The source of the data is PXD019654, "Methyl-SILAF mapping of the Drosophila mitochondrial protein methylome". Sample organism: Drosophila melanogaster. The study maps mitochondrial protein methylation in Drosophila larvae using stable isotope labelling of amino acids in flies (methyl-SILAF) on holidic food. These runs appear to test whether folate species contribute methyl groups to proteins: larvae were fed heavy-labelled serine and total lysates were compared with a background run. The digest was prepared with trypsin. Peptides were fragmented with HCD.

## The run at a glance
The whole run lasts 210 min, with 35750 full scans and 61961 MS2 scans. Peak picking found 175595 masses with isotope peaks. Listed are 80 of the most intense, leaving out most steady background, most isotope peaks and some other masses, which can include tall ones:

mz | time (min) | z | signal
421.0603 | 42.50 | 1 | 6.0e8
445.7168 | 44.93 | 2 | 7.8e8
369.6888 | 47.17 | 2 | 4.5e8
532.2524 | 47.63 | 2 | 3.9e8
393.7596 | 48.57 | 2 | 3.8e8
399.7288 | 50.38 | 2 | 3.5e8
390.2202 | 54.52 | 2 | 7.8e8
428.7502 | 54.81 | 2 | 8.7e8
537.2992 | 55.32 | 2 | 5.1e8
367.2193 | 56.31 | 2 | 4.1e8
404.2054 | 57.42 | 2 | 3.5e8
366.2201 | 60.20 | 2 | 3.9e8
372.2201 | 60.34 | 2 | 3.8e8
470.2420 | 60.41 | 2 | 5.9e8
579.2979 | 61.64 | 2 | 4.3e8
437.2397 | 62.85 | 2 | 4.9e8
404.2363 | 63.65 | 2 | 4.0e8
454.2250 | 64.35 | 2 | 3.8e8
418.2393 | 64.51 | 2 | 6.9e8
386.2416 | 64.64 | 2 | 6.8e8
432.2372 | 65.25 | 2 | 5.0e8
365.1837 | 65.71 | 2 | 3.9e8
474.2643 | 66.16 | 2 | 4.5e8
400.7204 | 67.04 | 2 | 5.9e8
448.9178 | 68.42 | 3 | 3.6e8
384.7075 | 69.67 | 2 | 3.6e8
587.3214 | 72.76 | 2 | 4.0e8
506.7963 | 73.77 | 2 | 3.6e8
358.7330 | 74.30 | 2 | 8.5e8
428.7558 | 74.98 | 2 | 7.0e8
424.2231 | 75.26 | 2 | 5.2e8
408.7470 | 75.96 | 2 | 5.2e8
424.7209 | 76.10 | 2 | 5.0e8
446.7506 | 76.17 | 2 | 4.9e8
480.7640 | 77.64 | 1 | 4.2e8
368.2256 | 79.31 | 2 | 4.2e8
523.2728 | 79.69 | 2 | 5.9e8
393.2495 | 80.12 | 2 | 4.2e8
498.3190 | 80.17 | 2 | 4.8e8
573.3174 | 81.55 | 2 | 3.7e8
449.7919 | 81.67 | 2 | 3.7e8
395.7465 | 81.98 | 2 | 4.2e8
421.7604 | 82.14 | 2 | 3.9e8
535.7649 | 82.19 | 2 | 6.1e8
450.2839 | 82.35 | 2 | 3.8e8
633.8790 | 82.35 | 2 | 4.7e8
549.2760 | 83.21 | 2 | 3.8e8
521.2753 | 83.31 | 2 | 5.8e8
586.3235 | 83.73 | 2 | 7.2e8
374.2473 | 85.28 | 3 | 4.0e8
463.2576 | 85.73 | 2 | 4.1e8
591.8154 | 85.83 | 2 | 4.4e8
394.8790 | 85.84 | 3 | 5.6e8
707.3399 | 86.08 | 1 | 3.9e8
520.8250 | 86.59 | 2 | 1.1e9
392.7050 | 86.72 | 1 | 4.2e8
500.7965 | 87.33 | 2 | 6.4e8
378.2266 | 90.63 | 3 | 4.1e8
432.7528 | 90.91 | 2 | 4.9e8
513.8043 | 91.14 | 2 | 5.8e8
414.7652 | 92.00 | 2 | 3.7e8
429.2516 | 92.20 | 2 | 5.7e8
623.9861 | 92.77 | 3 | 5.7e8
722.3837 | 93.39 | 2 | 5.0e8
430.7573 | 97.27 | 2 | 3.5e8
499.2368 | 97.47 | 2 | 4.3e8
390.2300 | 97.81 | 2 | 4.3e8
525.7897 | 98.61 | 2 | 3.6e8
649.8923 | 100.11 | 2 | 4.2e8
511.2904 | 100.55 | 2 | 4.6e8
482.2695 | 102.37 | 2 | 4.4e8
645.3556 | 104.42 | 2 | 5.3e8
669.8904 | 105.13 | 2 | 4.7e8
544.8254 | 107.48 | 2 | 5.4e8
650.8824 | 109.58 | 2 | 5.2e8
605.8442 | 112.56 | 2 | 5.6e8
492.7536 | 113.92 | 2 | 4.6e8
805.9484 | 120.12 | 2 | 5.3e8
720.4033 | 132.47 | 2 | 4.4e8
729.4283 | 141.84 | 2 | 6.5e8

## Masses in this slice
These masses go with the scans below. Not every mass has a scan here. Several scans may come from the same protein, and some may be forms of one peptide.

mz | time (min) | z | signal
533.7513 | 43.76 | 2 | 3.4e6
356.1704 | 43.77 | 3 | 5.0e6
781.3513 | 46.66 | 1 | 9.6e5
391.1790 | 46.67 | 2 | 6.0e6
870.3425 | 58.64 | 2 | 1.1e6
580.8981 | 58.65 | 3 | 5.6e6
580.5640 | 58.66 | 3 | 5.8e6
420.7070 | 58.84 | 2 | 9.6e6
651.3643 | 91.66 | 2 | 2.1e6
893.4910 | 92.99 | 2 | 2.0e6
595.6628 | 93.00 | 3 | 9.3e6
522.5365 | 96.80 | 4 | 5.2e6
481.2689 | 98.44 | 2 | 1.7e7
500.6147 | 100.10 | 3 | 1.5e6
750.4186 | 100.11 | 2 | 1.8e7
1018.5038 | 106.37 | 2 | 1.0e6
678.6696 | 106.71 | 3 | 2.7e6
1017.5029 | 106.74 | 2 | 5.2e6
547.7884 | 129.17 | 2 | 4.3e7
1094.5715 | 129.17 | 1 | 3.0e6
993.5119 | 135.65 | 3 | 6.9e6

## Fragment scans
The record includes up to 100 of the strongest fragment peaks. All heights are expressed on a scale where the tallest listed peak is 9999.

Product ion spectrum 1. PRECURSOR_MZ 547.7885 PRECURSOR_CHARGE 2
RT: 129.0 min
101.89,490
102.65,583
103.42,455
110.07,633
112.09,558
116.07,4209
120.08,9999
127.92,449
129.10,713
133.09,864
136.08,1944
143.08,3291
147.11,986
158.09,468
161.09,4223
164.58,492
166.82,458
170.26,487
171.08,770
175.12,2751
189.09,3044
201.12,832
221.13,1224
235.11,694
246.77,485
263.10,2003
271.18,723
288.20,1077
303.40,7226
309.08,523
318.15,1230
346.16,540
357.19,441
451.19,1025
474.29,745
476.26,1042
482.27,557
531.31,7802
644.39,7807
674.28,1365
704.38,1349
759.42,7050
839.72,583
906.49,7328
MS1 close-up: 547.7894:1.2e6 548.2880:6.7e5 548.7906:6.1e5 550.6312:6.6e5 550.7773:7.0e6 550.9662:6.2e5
Potential peptides:
* STFDLGWLR 0.99
Ion assignments:
ion	m/z
y1	175.12
y2	288.20
y3	474.29
y4	531.31
y5	644.39
y6	759.42
y7	906.49
b2	189.09
b4	451.19
y1-NH3	158.09
y2-NH3	271.18
b2-H2O	171.08
b3-H2O	318.15
a2	161.09
int(FD-CO)	235.11
int(FD)	263.10
int(LGW)	357.19
imm(R-NH3)	112.09
imm(F)	120.08

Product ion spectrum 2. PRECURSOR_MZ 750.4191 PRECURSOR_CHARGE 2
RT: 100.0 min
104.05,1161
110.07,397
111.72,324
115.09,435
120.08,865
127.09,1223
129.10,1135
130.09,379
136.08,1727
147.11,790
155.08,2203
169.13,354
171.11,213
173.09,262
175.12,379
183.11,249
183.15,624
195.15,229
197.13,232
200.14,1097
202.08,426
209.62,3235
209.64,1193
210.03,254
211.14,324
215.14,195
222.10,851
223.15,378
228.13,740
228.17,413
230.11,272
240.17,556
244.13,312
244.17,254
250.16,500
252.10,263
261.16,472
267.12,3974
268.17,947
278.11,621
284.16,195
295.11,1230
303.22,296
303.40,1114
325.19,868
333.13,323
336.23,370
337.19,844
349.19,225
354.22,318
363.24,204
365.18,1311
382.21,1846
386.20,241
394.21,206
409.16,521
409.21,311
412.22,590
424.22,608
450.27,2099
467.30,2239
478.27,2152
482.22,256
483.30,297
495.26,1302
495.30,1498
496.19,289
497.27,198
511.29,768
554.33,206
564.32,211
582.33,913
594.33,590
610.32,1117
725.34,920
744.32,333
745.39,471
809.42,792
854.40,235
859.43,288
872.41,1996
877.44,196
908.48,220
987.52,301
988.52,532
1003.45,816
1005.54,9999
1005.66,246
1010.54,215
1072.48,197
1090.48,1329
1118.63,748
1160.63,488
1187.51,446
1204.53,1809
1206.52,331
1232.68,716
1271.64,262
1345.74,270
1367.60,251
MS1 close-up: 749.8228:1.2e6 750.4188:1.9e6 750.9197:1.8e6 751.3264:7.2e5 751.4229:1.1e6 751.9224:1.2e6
Potential peptides:
* GPLNIPVSQVAYNK 0.99
Ion assignments:
ion	m/z
y1	147.11
y2	261.16
y3	424.22
y4	495.26
y5	594.33
y7	809.42
y8	908.48
y9	1005.54
y10	1118.63
y11	1232.68
y12	1345.74
b2	155.08
b3	268.17
b4	382.21
b5	495.30
y1-H2O	129.10
y1-NH3	130.09
y2-NH3	244.13
y9-H2O	987.52
y9-NH3	988.52
b3-H2O	250.16
b4-NH3	365.18
b5-NH3	478.27
a2	127.09
a3	240.17
a4	354.22
a5	467.30
int(PVS)	284.16
int(PLN)	325.19
int(SQVA)	386.20
int(PVSQ)	412.22
int(PVSQV)	511.29
int(PVSQVA)	582.33
imm(Y)	136.08
Looks chimeric with: MYNSMFDC[Carbamidomethyl]FRK [z=2] - b2 295.11, y2 303.22, b3 409.16, b4 496.19, y4 610.32, y5 725.34, y6 872.41, y7 1003.45, y8 1090.48, y9 1204.53, y10 1367.60

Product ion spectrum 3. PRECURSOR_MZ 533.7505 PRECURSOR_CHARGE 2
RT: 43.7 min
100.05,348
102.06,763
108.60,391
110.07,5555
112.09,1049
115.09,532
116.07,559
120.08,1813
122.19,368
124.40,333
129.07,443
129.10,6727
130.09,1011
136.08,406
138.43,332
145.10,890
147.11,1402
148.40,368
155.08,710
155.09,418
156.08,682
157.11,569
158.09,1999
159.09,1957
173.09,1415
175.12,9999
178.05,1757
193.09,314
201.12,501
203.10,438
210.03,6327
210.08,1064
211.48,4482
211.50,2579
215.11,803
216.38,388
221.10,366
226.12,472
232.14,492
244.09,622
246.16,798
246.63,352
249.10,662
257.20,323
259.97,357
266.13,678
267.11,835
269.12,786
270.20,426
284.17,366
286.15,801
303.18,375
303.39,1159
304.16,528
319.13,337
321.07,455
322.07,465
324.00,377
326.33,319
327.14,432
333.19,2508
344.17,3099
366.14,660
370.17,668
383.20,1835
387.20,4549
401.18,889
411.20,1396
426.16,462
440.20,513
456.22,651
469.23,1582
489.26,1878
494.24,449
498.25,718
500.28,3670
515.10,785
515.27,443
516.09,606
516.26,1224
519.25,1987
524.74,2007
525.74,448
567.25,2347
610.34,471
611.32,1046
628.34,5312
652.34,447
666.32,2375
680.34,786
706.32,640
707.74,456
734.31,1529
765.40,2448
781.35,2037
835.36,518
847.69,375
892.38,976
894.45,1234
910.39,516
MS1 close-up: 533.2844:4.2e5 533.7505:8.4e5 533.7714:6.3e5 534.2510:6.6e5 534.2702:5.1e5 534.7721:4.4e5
Potential peptides:
* ERDFGETGR 0.99
Ion assignments:
ion	m/z
y1	175.12
y2	232.14
y3	333.19
y5	519.25
y6	666.32
y7	781.35
y8 2+	469.23
b2	286.15
b3	401.18
b6	734.31
b7	835.36
b8	892.38
y1-H2O	157.11
y1-NH3	158.09
y2-NH3	215.11
b2-NH3	269.12
a1	102.06
a6	706.32
precursor-H2O 2+	524.74
imm(R-NH3)	112.09
imm(F)	120.08

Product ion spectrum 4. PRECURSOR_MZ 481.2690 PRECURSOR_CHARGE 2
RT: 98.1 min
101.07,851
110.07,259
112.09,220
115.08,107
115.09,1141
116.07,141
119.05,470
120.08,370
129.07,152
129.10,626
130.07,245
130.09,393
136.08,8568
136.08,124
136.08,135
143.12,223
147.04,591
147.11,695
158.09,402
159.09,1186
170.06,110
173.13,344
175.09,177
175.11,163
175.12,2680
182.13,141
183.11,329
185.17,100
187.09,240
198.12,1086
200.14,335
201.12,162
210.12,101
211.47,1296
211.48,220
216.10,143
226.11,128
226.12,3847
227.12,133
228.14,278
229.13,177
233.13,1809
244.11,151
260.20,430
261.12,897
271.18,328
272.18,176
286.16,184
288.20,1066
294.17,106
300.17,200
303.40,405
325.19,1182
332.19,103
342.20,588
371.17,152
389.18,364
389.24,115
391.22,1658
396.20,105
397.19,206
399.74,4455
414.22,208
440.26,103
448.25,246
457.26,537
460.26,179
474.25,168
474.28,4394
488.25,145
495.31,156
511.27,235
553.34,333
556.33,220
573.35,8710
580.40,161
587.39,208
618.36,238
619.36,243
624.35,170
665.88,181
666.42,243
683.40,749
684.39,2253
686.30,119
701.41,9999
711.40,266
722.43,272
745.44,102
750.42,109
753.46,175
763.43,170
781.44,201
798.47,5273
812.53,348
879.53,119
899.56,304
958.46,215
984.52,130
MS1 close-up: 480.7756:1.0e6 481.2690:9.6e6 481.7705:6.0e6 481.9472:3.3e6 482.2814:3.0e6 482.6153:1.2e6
Potential peptides:
* YPQVWLR 0.99
Ion assignments:
ion	m/z
y1	175.12
y2	288.20
y3	474.28
y4	573.35
y5	701.41
y6	798.47
y6 2+	399.74
b2	261.12
b3	389.18
b4	488.25
y1-NH3	158.09
y2-NH3	271.18
y3-NH3	457.26
y4-NH3	556.33
y5-NH3	684.39
y6-NH3	781.44
y6-NH3 2+	391.22
b3-H2O	371.17
a2	233.13
a4	460.26
int(PQ-CO)	198.12
int(QV-CO)	200.14
int(PQ)	226.12
int(QV)	228.14
int(WL-CO)	272.18
int(VW)	286.16
int(WL)	300.17
int(PQV)	325.19
int(QVW)	414.22
int(PQVW)	511.27
int(PQVWL)	624.35
imm(Q)	101.07
imm(R-NH3)	112.09
imm(Y)	136.08
imm(W)	159.09

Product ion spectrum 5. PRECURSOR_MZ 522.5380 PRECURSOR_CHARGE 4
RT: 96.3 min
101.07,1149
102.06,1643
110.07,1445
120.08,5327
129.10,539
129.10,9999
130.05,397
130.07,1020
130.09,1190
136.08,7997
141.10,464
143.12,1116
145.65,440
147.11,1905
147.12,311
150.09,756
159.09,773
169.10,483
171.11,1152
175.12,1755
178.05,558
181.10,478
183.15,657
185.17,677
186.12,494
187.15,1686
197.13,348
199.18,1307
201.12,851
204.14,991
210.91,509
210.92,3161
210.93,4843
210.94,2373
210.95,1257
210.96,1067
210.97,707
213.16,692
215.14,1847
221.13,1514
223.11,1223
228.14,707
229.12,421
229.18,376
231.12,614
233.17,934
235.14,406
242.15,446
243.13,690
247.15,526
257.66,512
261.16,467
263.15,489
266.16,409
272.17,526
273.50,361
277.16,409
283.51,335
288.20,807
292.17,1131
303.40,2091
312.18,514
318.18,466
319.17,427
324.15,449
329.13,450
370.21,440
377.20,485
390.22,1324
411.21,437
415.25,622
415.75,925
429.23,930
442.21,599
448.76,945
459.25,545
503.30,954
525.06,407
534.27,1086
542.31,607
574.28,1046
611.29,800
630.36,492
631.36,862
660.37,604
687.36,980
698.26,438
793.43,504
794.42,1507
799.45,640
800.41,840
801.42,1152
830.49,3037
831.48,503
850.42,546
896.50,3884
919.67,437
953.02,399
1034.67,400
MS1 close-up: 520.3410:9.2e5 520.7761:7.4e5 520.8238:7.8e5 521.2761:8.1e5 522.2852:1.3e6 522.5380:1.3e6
Potential peptides:
* KHYLEEVYKPPAQLWGK at M+1 0.99
Ion assignments:
ion	m/z
y1	147.11
y2	204.14
y3	390.22
y4	503.30
y5	631.36
y7	799.45
y8	896.50
y8 2+	448.76
b2	266.16
b3	429.23
b4	542.31
y1-H2O	129.10
y1-NH3	130.09
y2-H2O	186.12
b3-H2O	411.21
imm(Q)	101.07
imm(E)	102.06
imm(H)	110.07
imm(Y)	136.08
imm(W)	159.09

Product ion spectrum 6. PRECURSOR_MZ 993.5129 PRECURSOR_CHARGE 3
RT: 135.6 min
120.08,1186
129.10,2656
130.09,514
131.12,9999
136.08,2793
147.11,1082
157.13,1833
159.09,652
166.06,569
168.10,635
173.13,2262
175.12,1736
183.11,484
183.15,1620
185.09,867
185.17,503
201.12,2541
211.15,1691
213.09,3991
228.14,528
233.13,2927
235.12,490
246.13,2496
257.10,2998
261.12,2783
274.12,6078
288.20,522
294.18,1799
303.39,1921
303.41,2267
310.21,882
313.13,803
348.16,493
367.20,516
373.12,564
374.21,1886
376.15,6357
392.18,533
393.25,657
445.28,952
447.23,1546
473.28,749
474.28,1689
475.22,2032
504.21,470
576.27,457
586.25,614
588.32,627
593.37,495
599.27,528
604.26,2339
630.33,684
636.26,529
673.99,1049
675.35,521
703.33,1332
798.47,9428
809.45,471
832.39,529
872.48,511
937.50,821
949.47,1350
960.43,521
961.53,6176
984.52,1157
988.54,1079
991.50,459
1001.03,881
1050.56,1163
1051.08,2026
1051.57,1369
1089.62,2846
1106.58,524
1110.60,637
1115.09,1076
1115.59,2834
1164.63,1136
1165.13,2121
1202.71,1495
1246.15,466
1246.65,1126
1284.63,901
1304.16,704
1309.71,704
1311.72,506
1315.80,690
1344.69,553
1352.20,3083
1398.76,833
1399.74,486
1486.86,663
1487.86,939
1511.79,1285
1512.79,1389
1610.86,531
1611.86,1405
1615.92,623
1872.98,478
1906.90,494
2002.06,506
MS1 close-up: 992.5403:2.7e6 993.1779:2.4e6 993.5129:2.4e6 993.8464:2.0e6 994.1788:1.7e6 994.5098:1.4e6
Potential peptides:
* LC[Carbamidomethyl]PDYVEVQEEQGNLLKYPQVWLR at M+2 0.99
Ion assignments:
ion	m/z
y1	175.12
y2	288.20
y3	474.28
y6	798.47
y7	961.53
y8	1089.62
y9	1202.71
y10	1315.80
y12	1486.86
y14 2+	872.48
y15	1872.98
y16 2+	1001.03
y17 2+	1050.56
y18 2+	1115.09
y19 2+	1164.63
y20 2+	1246.15
y22 2+	1352.20
b2	274.12
y18-NH3 2+	1106.58
a2	246.13
int(C[Carbamidomethyl]PD)	373.12
int(PDY)	376.15
int(YVE)	392.18
int(PDYV)	475.22
int(PDYVE)	604.26
int(PDYVEV)	703.33
imm(Y)	136.08
imm(W)	159.09
y18 2+ isotope	1115.59
y19 2+ isotope	1165.13
y20 2+ isotope	1246.65
y12 isotope	1487.86

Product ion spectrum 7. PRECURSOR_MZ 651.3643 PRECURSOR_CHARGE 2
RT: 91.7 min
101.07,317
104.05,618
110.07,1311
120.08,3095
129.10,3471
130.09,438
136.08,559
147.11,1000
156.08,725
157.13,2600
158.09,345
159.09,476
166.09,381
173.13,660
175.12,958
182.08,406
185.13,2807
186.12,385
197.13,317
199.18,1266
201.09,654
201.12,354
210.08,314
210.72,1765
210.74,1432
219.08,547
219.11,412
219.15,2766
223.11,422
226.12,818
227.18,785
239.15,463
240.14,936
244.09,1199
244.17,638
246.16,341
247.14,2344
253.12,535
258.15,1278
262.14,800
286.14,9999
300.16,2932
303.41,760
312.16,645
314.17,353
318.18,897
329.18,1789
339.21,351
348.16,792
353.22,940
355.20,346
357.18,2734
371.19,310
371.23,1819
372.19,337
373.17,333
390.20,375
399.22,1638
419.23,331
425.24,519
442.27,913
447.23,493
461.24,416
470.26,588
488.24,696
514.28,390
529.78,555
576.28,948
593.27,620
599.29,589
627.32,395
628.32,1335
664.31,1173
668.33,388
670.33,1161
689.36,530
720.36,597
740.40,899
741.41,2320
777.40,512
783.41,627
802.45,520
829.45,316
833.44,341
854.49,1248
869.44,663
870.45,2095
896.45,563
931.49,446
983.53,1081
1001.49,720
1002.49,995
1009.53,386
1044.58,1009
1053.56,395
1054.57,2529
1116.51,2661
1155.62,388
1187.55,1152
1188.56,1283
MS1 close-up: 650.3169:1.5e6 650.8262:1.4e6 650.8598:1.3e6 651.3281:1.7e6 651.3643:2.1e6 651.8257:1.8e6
Potential peptides:
* KQ[Deamidated]LEIIWQDK 0.85
Ion assignments:
ion	m/z
y1	147.11
y2	262.14
y3	390.20
y4	576.28
y5	689.36
y6	802.45
y7	931.49
y8	1044.58
b2	258.15
b3	371.23
b9	1155.62
y1-H2O	129.10
y1-NH3	130.09
y3-H2O	372.19
y3-NH3	373.17
y8-NH3 2+	514.28
b2-H2O	240.14
b3-H2O	353.22
imm(Q)	101.07
imm(W)	159.09

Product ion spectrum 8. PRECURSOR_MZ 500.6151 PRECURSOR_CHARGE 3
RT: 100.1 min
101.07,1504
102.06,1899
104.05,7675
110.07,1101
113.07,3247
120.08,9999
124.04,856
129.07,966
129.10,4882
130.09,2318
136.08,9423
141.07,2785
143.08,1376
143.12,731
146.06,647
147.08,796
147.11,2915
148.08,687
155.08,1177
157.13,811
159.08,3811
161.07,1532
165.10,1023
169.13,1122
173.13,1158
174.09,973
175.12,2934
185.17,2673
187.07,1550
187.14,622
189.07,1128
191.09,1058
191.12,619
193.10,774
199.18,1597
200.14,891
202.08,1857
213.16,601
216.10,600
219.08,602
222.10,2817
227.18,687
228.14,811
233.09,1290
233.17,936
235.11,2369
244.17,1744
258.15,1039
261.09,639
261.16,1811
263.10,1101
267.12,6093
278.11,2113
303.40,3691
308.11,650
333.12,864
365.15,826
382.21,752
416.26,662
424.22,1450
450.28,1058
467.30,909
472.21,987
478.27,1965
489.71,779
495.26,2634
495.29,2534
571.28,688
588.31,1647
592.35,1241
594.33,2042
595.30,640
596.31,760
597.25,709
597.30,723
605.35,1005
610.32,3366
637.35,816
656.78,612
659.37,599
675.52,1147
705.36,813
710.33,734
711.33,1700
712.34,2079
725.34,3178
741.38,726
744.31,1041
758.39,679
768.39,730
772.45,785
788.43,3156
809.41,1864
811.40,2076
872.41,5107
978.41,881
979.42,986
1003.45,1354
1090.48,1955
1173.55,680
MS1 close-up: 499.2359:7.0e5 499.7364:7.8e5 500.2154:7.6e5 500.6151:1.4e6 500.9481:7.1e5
Same neutral mass as scan 2, at another charge and at about the same time. The peaks in common include that scan's b4, b5, y1, y2, y3, y4, y5 and y7.
Potential peptides:
* GPLNIPVSQVAYNK 0.99
Ion assignments:
ion	m/z
y1	147.11
y2	261.16
y3	424.22
y4	495.26
y5	594.33
y7	809.41
b2	155.08
b4	382.21
b5	495.29
b6	592.35
y1-H2O	129.10
y1-NH3	130.09
y6-NH3	705.36
b5-NH3	478.27
a5	467.30
imm(Q)	101.07
imm(Y)	136.08

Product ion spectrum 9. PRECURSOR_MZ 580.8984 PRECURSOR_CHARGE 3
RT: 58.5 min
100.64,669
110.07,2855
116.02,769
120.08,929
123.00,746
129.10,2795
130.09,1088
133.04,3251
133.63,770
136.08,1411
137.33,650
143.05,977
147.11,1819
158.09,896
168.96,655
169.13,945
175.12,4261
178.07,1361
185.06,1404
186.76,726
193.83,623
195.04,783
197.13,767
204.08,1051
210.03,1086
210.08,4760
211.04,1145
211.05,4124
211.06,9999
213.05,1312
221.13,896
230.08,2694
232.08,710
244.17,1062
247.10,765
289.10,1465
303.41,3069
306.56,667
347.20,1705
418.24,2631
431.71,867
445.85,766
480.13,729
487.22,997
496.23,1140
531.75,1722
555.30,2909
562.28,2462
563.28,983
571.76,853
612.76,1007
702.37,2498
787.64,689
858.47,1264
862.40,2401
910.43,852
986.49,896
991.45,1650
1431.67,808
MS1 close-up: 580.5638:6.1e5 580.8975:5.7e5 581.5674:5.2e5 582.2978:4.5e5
Potential peptides:
* DNC[Carbamidomethyl]QC[Carbamidomethyl]AEC[Carbamidomethyl]FHAATR at M+1 0.99
Ion assignments:
ion	m/z
y1	175.12
y3	347.20
y4	418.24
y5	555.30
y6	702.37
y7	862.40
y7 2+	431.71
y8	991.45
y8 2+	496.23
y9 2+	531.75
b2	230.08
y1-NH3	158.09
y8-H2O 2+	487.22
b2-NH3	213.05
imm(H)	110.07
imm(F)	120.08
imm(C(cam))	133.04

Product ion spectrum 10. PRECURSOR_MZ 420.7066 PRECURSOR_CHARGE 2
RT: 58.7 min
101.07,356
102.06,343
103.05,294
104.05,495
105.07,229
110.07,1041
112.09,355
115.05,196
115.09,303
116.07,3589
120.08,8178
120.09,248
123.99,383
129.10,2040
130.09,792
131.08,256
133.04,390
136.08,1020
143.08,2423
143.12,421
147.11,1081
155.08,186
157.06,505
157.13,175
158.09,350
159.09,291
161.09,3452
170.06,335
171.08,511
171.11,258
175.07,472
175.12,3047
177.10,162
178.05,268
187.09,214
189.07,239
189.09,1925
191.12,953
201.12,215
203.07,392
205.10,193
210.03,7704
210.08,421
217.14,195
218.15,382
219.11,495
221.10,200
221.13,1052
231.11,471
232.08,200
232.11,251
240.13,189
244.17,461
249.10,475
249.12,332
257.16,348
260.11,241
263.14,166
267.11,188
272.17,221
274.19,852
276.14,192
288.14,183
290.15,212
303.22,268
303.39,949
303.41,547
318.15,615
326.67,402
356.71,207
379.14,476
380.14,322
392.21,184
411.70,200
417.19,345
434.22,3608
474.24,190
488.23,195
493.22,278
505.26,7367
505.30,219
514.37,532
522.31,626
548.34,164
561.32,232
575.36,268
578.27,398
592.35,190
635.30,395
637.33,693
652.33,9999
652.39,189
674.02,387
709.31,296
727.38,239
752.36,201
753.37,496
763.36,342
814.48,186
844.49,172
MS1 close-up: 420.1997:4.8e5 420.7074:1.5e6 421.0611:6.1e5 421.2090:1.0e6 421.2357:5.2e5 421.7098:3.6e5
Potential peptides:
* STFAC[Carbamidomethyl]VR 0.99
Ion assignments:
ion	m/z
y1	175.12
y2	274.19
y3	434.22
y4	505.26
y5	652.33
y5 2+	326.67
y6	753.37
b2	189.09
y1-NH3	158.09
y2-NH3	257.16
y3-NH3	417.19
y4-NH3	488.23
y5-NH3	635.30
b2-H2O	171.08
b3-H2O	318.15
a2	161.09
precursor-H2O 2+	411.70
int(FA-CO)	191.12
int(FA)	219.11
int(TF-CO)	221.13
int(TF-H2O)	231.11
int(AC[Carbamidomethyl])	232.08
int(C[Carbamidomethyl]V-CO)	232.11
int(TF)	249.12
int(C[Carbamidomethyl]V)	260.11
int(FAC[Carbamidomethyl])	379.14
imm(R-NH3)	112.09
imm(F)	120.08
imm(C(cam))	133.04

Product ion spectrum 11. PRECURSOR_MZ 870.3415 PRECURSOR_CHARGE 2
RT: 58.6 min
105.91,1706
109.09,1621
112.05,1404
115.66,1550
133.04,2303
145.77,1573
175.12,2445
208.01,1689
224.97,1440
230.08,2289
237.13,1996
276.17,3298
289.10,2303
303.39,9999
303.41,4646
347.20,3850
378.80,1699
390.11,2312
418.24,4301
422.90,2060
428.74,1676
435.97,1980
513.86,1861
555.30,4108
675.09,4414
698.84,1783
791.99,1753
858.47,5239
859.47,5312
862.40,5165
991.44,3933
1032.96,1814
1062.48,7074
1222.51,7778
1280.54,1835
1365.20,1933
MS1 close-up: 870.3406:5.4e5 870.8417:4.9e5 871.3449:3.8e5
Potential peptides:
* DNC[Carbamidomethyl]QC[Carbamidomethyl]AEC[Carbamidomethyl]FHAATR 0.99
Ion assignments:
ion	m/z
y1	175.12
y2	276.17
y3	347.20
y4	418.24
y5	555.30
y7	862.40
y8	991.44
y9	1062.48
y10	1222.51
b2	230.08
b3	390.11
int(C[Carbamidomethyl]Q)	289.10
imm(C(cam))	133.04

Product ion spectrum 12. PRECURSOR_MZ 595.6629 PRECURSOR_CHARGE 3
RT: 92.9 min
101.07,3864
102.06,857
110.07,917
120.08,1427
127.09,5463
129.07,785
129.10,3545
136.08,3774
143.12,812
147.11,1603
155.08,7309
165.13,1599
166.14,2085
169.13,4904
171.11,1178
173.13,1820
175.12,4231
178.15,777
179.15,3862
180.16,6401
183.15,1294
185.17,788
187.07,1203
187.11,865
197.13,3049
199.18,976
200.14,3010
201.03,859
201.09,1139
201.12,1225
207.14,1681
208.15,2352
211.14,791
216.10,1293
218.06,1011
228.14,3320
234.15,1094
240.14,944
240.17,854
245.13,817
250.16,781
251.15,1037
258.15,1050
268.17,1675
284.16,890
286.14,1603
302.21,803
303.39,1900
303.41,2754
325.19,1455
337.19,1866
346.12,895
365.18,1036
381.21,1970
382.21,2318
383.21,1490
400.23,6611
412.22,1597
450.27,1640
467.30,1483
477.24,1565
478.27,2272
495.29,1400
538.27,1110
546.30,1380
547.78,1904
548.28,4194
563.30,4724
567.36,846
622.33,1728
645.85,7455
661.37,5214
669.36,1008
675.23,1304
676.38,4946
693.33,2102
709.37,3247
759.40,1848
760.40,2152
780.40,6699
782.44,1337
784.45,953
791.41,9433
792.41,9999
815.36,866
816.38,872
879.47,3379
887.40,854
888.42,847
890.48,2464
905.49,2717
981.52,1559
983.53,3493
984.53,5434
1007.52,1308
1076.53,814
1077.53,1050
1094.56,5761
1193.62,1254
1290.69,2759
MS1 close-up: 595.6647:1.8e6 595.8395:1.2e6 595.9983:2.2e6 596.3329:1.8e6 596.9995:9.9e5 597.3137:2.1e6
Relative to scan 2, this peptide measures about 285.14 Da heavier. Recurring here: that scan's b2, b3, b4 and b5. Moved by the same mass: scan 2's y2 to 546.30 (y4 here), y3 to 709.37 (y5 here), y4 to 780.40 (y6 here), y5 to 879.47 (y7 here), y7 to 1094.56 (y9 here).
Potential peptides:
* GPLNIPVSQVAYNKER 0.99
Ion assignments:
ion	m/z
y1	175.12
y4	546.30
y5	709.37
y6	780.40
y7	879.47
y8	1007.52
y9	1094.56
y9 2+	547.78
y10	1193.62
y11	1290.69
y11 2+	645.85
b2	155.08
b3	268.17
b4	382.21
b5	495.29
y9-NH3	1077.53
b3-H2O	250.16
b4-NH3	365.18
b5-NH3	478.27
a2	127.09
a3	240.17
a5	467.30
int(PVS)	284.16
int(PLN)	325.19
int(PVSQ)	412.22
imm(Q)	101.07
imm(E)	102.06
imm(Y)	136.08
Looks chimeric with: EGVLMLASTNR [z=2] - b2 187.07, b3 286.14, y4 477.24, y5 548.28, y6 661.37, y7 792.41, y8 905.49

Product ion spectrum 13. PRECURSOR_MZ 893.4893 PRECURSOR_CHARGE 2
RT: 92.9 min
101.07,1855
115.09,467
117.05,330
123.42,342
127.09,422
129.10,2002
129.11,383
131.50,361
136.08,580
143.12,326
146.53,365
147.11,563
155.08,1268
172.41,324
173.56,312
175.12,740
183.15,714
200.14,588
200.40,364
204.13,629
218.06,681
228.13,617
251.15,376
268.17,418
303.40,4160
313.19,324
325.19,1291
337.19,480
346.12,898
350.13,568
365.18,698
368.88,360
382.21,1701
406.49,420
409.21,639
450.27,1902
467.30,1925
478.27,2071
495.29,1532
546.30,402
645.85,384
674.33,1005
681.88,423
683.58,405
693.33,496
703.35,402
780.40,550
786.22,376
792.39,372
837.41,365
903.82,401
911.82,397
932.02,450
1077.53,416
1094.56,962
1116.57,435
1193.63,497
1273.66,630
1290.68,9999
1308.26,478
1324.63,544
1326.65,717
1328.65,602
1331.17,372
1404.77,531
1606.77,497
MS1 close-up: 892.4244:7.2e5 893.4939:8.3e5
Potential peptides:
* GPLNIPVSQVAYNKER at M+1 0.99
Ion assignments:
ion	m/z
y1	175.12
y4	546.30
y6	780.40
y9	1094.56
y10	1193.63
y11	1290.68
y11 2+	645.85
b2	155.08
b3	268.17
b4	382.21
b5	495.29
y9-NH3	1077.53
y11-NH3	1273.66
b4-NH3	365.18
b5-NH3	478.27
a2	127.09
a5	467.30
int(LN-CO)	200.14
int(LN)	228.13
int(PLN)	325.19
imm(Q)	101.07
imm(Y)	136.08

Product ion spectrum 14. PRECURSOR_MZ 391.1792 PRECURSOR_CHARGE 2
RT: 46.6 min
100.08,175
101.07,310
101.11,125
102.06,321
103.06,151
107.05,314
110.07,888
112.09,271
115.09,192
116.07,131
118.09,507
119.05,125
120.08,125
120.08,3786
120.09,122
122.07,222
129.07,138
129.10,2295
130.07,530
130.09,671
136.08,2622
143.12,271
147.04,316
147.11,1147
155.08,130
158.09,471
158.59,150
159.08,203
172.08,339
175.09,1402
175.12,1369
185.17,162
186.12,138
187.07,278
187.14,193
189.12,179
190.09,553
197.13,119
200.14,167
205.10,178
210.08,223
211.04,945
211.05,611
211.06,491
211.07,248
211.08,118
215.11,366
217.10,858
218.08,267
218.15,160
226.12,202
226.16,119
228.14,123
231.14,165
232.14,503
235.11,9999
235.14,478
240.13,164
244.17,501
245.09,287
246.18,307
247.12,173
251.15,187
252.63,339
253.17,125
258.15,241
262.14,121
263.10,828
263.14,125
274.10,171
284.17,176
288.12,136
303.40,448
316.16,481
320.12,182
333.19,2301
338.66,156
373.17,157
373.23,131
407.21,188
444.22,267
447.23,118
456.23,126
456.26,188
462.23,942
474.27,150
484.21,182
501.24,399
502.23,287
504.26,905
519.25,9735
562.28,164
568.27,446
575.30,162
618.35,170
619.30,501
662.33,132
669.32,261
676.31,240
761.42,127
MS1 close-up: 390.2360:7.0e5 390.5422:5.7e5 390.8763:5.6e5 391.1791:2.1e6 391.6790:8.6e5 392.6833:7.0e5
Relative to scan 3, the neutral mass is about 285.14 Da lighter. Shared peaks include that scan's y1, y2, y3 and y5.
Potential peptides:
* DFGETGR 0.99
Ion assignments:
ion	m/z
y1	175.12
y2	232.14
y3	333.19
y4	462.23
y5	519.25
b2	263.10
b3	320.12
y1-NH3	158.09
y2-NH3	215.11
y3-NH3	316.16
y4-H2O	444.22
y5-H2O	501.24
y5-NH3	502.23
b2-H2O	245.09
a2	235.11
int(TG)	159.08
int(GE)	187.07
int(FG)	205.10
int(GET)	288.12
imm(E)	102.06
imm(R-NH3)	112.09
imm(F)	120.08

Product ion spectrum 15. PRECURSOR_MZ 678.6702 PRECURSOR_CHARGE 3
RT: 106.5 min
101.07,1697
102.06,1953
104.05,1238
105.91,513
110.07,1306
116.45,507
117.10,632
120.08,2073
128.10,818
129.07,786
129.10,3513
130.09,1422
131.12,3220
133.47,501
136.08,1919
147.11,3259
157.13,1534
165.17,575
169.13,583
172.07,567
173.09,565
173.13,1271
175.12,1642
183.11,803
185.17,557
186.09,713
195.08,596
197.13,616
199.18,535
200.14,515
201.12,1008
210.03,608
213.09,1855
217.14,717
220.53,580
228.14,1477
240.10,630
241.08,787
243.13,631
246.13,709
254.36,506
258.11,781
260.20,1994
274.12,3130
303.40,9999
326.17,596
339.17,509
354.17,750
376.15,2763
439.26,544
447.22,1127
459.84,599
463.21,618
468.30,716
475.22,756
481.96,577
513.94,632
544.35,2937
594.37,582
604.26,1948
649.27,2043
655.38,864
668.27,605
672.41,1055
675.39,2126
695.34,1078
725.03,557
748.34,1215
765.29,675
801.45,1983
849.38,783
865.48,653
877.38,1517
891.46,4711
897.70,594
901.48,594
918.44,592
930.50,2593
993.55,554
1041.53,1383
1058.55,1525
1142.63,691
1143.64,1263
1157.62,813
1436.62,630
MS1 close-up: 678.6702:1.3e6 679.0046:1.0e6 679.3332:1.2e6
Potential peptides:
* LC[Carbamidomethyl]PDYVEVQEEQGNLLK 0.99
Ion assignments:
ion	m/z
y1	147.11
y2	260.20
y5	544.35
y6	672.41
y7	801.45
y8	930.50
y9	1058.55
y10	1157.62
b2	274.12
b5	649.27
b6	748.34
b7	877.38
y1-H2O	129.10
y1-NH3	130.09
y6-NH3	655.38
y9-NH3	1041.53
a2	246.13
a7	849.38
int(PDY)	376.15
int(PDYV)	475.22
int(PDYVE)	604.26
imm(Q)	101.07
imm(E)	102.06
imm(Y)	136.08

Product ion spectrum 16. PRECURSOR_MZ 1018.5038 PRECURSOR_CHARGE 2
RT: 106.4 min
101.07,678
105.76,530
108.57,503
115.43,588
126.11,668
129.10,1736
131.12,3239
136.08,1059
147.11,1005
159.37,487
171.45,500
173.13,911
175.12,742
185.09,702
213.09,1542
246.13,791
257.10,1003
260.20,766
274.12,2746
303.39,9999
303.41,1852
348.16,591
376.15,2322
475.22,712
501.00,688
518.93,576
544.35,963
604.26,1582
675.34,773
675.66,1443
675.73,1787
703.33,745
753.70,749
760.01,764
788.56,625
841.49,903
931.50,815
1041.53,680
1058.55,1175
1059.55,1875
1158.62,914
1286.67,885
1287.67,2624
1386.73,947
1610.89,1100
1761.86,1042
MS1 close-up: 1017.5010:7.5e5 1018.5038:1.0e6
Potential peptides:
* LC[Carbamidomethyl]PDYVEVQEEQGNLLK at M+2 0.60
* LC[Carbamidomethyl]PDYVEVQ[Deamidated]EEQGNLLK at M+1 0.15
* LC[Carbamidomethyl]PDYVEVQEEQ[Deamidated]GNLLK at M+1 0.10
Ion assignments, assuming the first:
ion	m/z
y1	147.11
y2	260.20
y5	544.35
y9	1058.55
y11	1286.67
b2	274.12
y1-H2O	129.10
y9-NH3	1041.53
a2	246.13
imm(Q)	101.07
imm(Y)	136.08
y9 isotope	1059.55
y11 isotope	1287.67

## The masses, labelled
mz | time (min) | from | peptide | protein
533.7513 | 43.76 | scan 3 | ERDFGETGR | Gamma-butyrobetaine dioxygenase (Q9W5B5)
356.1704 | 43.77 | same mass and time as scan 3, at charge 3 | ERDFGETGR | Gamma-butyrobetaine dioxygenase (Q9W5B5)
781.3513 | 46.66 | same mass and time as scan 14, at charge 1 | DFGETGR | Gamma-butyrobetaine dioxygenase (Q9W5B5)
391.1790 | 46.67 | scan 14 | DFGETGR | Gamma-butyrobetaine dioxygenase (Q9W5B5)
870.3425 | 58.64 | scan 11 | DNC[Carbamidomethyl]QC[Carbamidomethyl]AEC[Carbamidomethyl]FHAATR | Gamma-butyrobetaine dioxygenase (Q9W5B5)
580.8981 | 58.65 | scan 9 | DNC[Carbamidomethyl]QC[Carbamidomethyl]AEC[Carbamidomethyl]FHAATR at M+1 | Gamma-butyrobetaine dioxygenase (Q9W5B5)
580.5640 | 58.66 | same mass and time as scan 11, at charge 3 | DNC[Carbamidomethyl]QC[Carbamidomethyl]AEC[Carbamidomethyl]FHAATR | Gamma-butyrobetaine dioxygenase (Q9W5B5)
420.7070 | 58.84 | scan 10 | STFAC[Carbamidomethyl]VR | Gamma-butyrobetaine dioxygenase (Q9W5B5)
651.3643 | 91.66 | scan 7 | KQ[Deamidated]LEIIWQDK | Gamma-butyrobetaine dioxygenase (Q9W5B5)
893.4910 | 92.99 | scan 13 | GPLNIPVSQVAYNKER at M+1 | Gamma-butyrobetaine dioxygenase (Q9W5B5)
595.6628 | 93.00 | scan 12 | GPLNIPVSQVAYNKER | Gamma-butyrobetaine dioxygenase (Q9W5B5)
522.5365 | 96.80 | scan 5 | KHYLEEVYKPPAQLWGK at M+1 | Gamma-butyrobetaine dioxygenase (Q9W5B5)
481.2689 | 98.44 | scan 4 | YPQVWLR | Gamma-butyrobetaine dioxygenase (Q9W5B5)
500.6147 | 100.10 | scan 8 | GPLNIPVSQVAYNK | Gamma-butyrobetaine dioxygenase (Q9W5B5)
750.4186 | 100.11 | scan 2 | GPLNIPVSQVAYNK | Gamma-butyrobetaine dioxygenase (Q9W5B5)
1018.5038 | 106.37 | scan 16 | LC[Carbamidomethyl]PDYVEVQEEQGNLLK at M+2 (uncertain) | Gamma-butyrobetaine dioxygenase (Q9W5B5)
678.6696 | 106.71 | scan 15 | LC[Carbamidomethyl]PDYVEVQEEQGNLLK | Gamma-butyrobetaine dioxygenase (Q9W5B5)
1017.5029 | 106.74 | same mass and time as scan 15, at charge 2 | LC[Carbamidomethyl]PDYVEVQEEQGNLLK | Gamma-butyrobetaine dioxygenase (Q9W5B5)
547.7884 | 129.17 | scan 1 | STFDLGWLR | Gamma-butyrobetaine dioxygenase (Q9W5B5)
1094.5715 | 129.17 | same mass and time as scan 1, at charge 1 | STFDLGWLR | Gamma-butyrobetaine dioxygenase (Q9W5B5)
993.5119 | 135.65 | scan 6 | LC[Carbamidomethyl]PDYVEVQEEQGNLLKYPQVWLR at M+2 | Gamma-butyrobetaine dioxygenase (Q9W5B5)

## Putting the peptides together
- Scans 1, 2, 3, 4, 5, 6, 7, 8, 9, 10, 11, 12, 13, 14, 15 and 16: 12 peptides of Gamma-butyrobetaine dioxygenase (Dmel\CG14630, Q9W5B5). These scans cover residues 18-62, 71-96 and 99-133 of its 406 residues.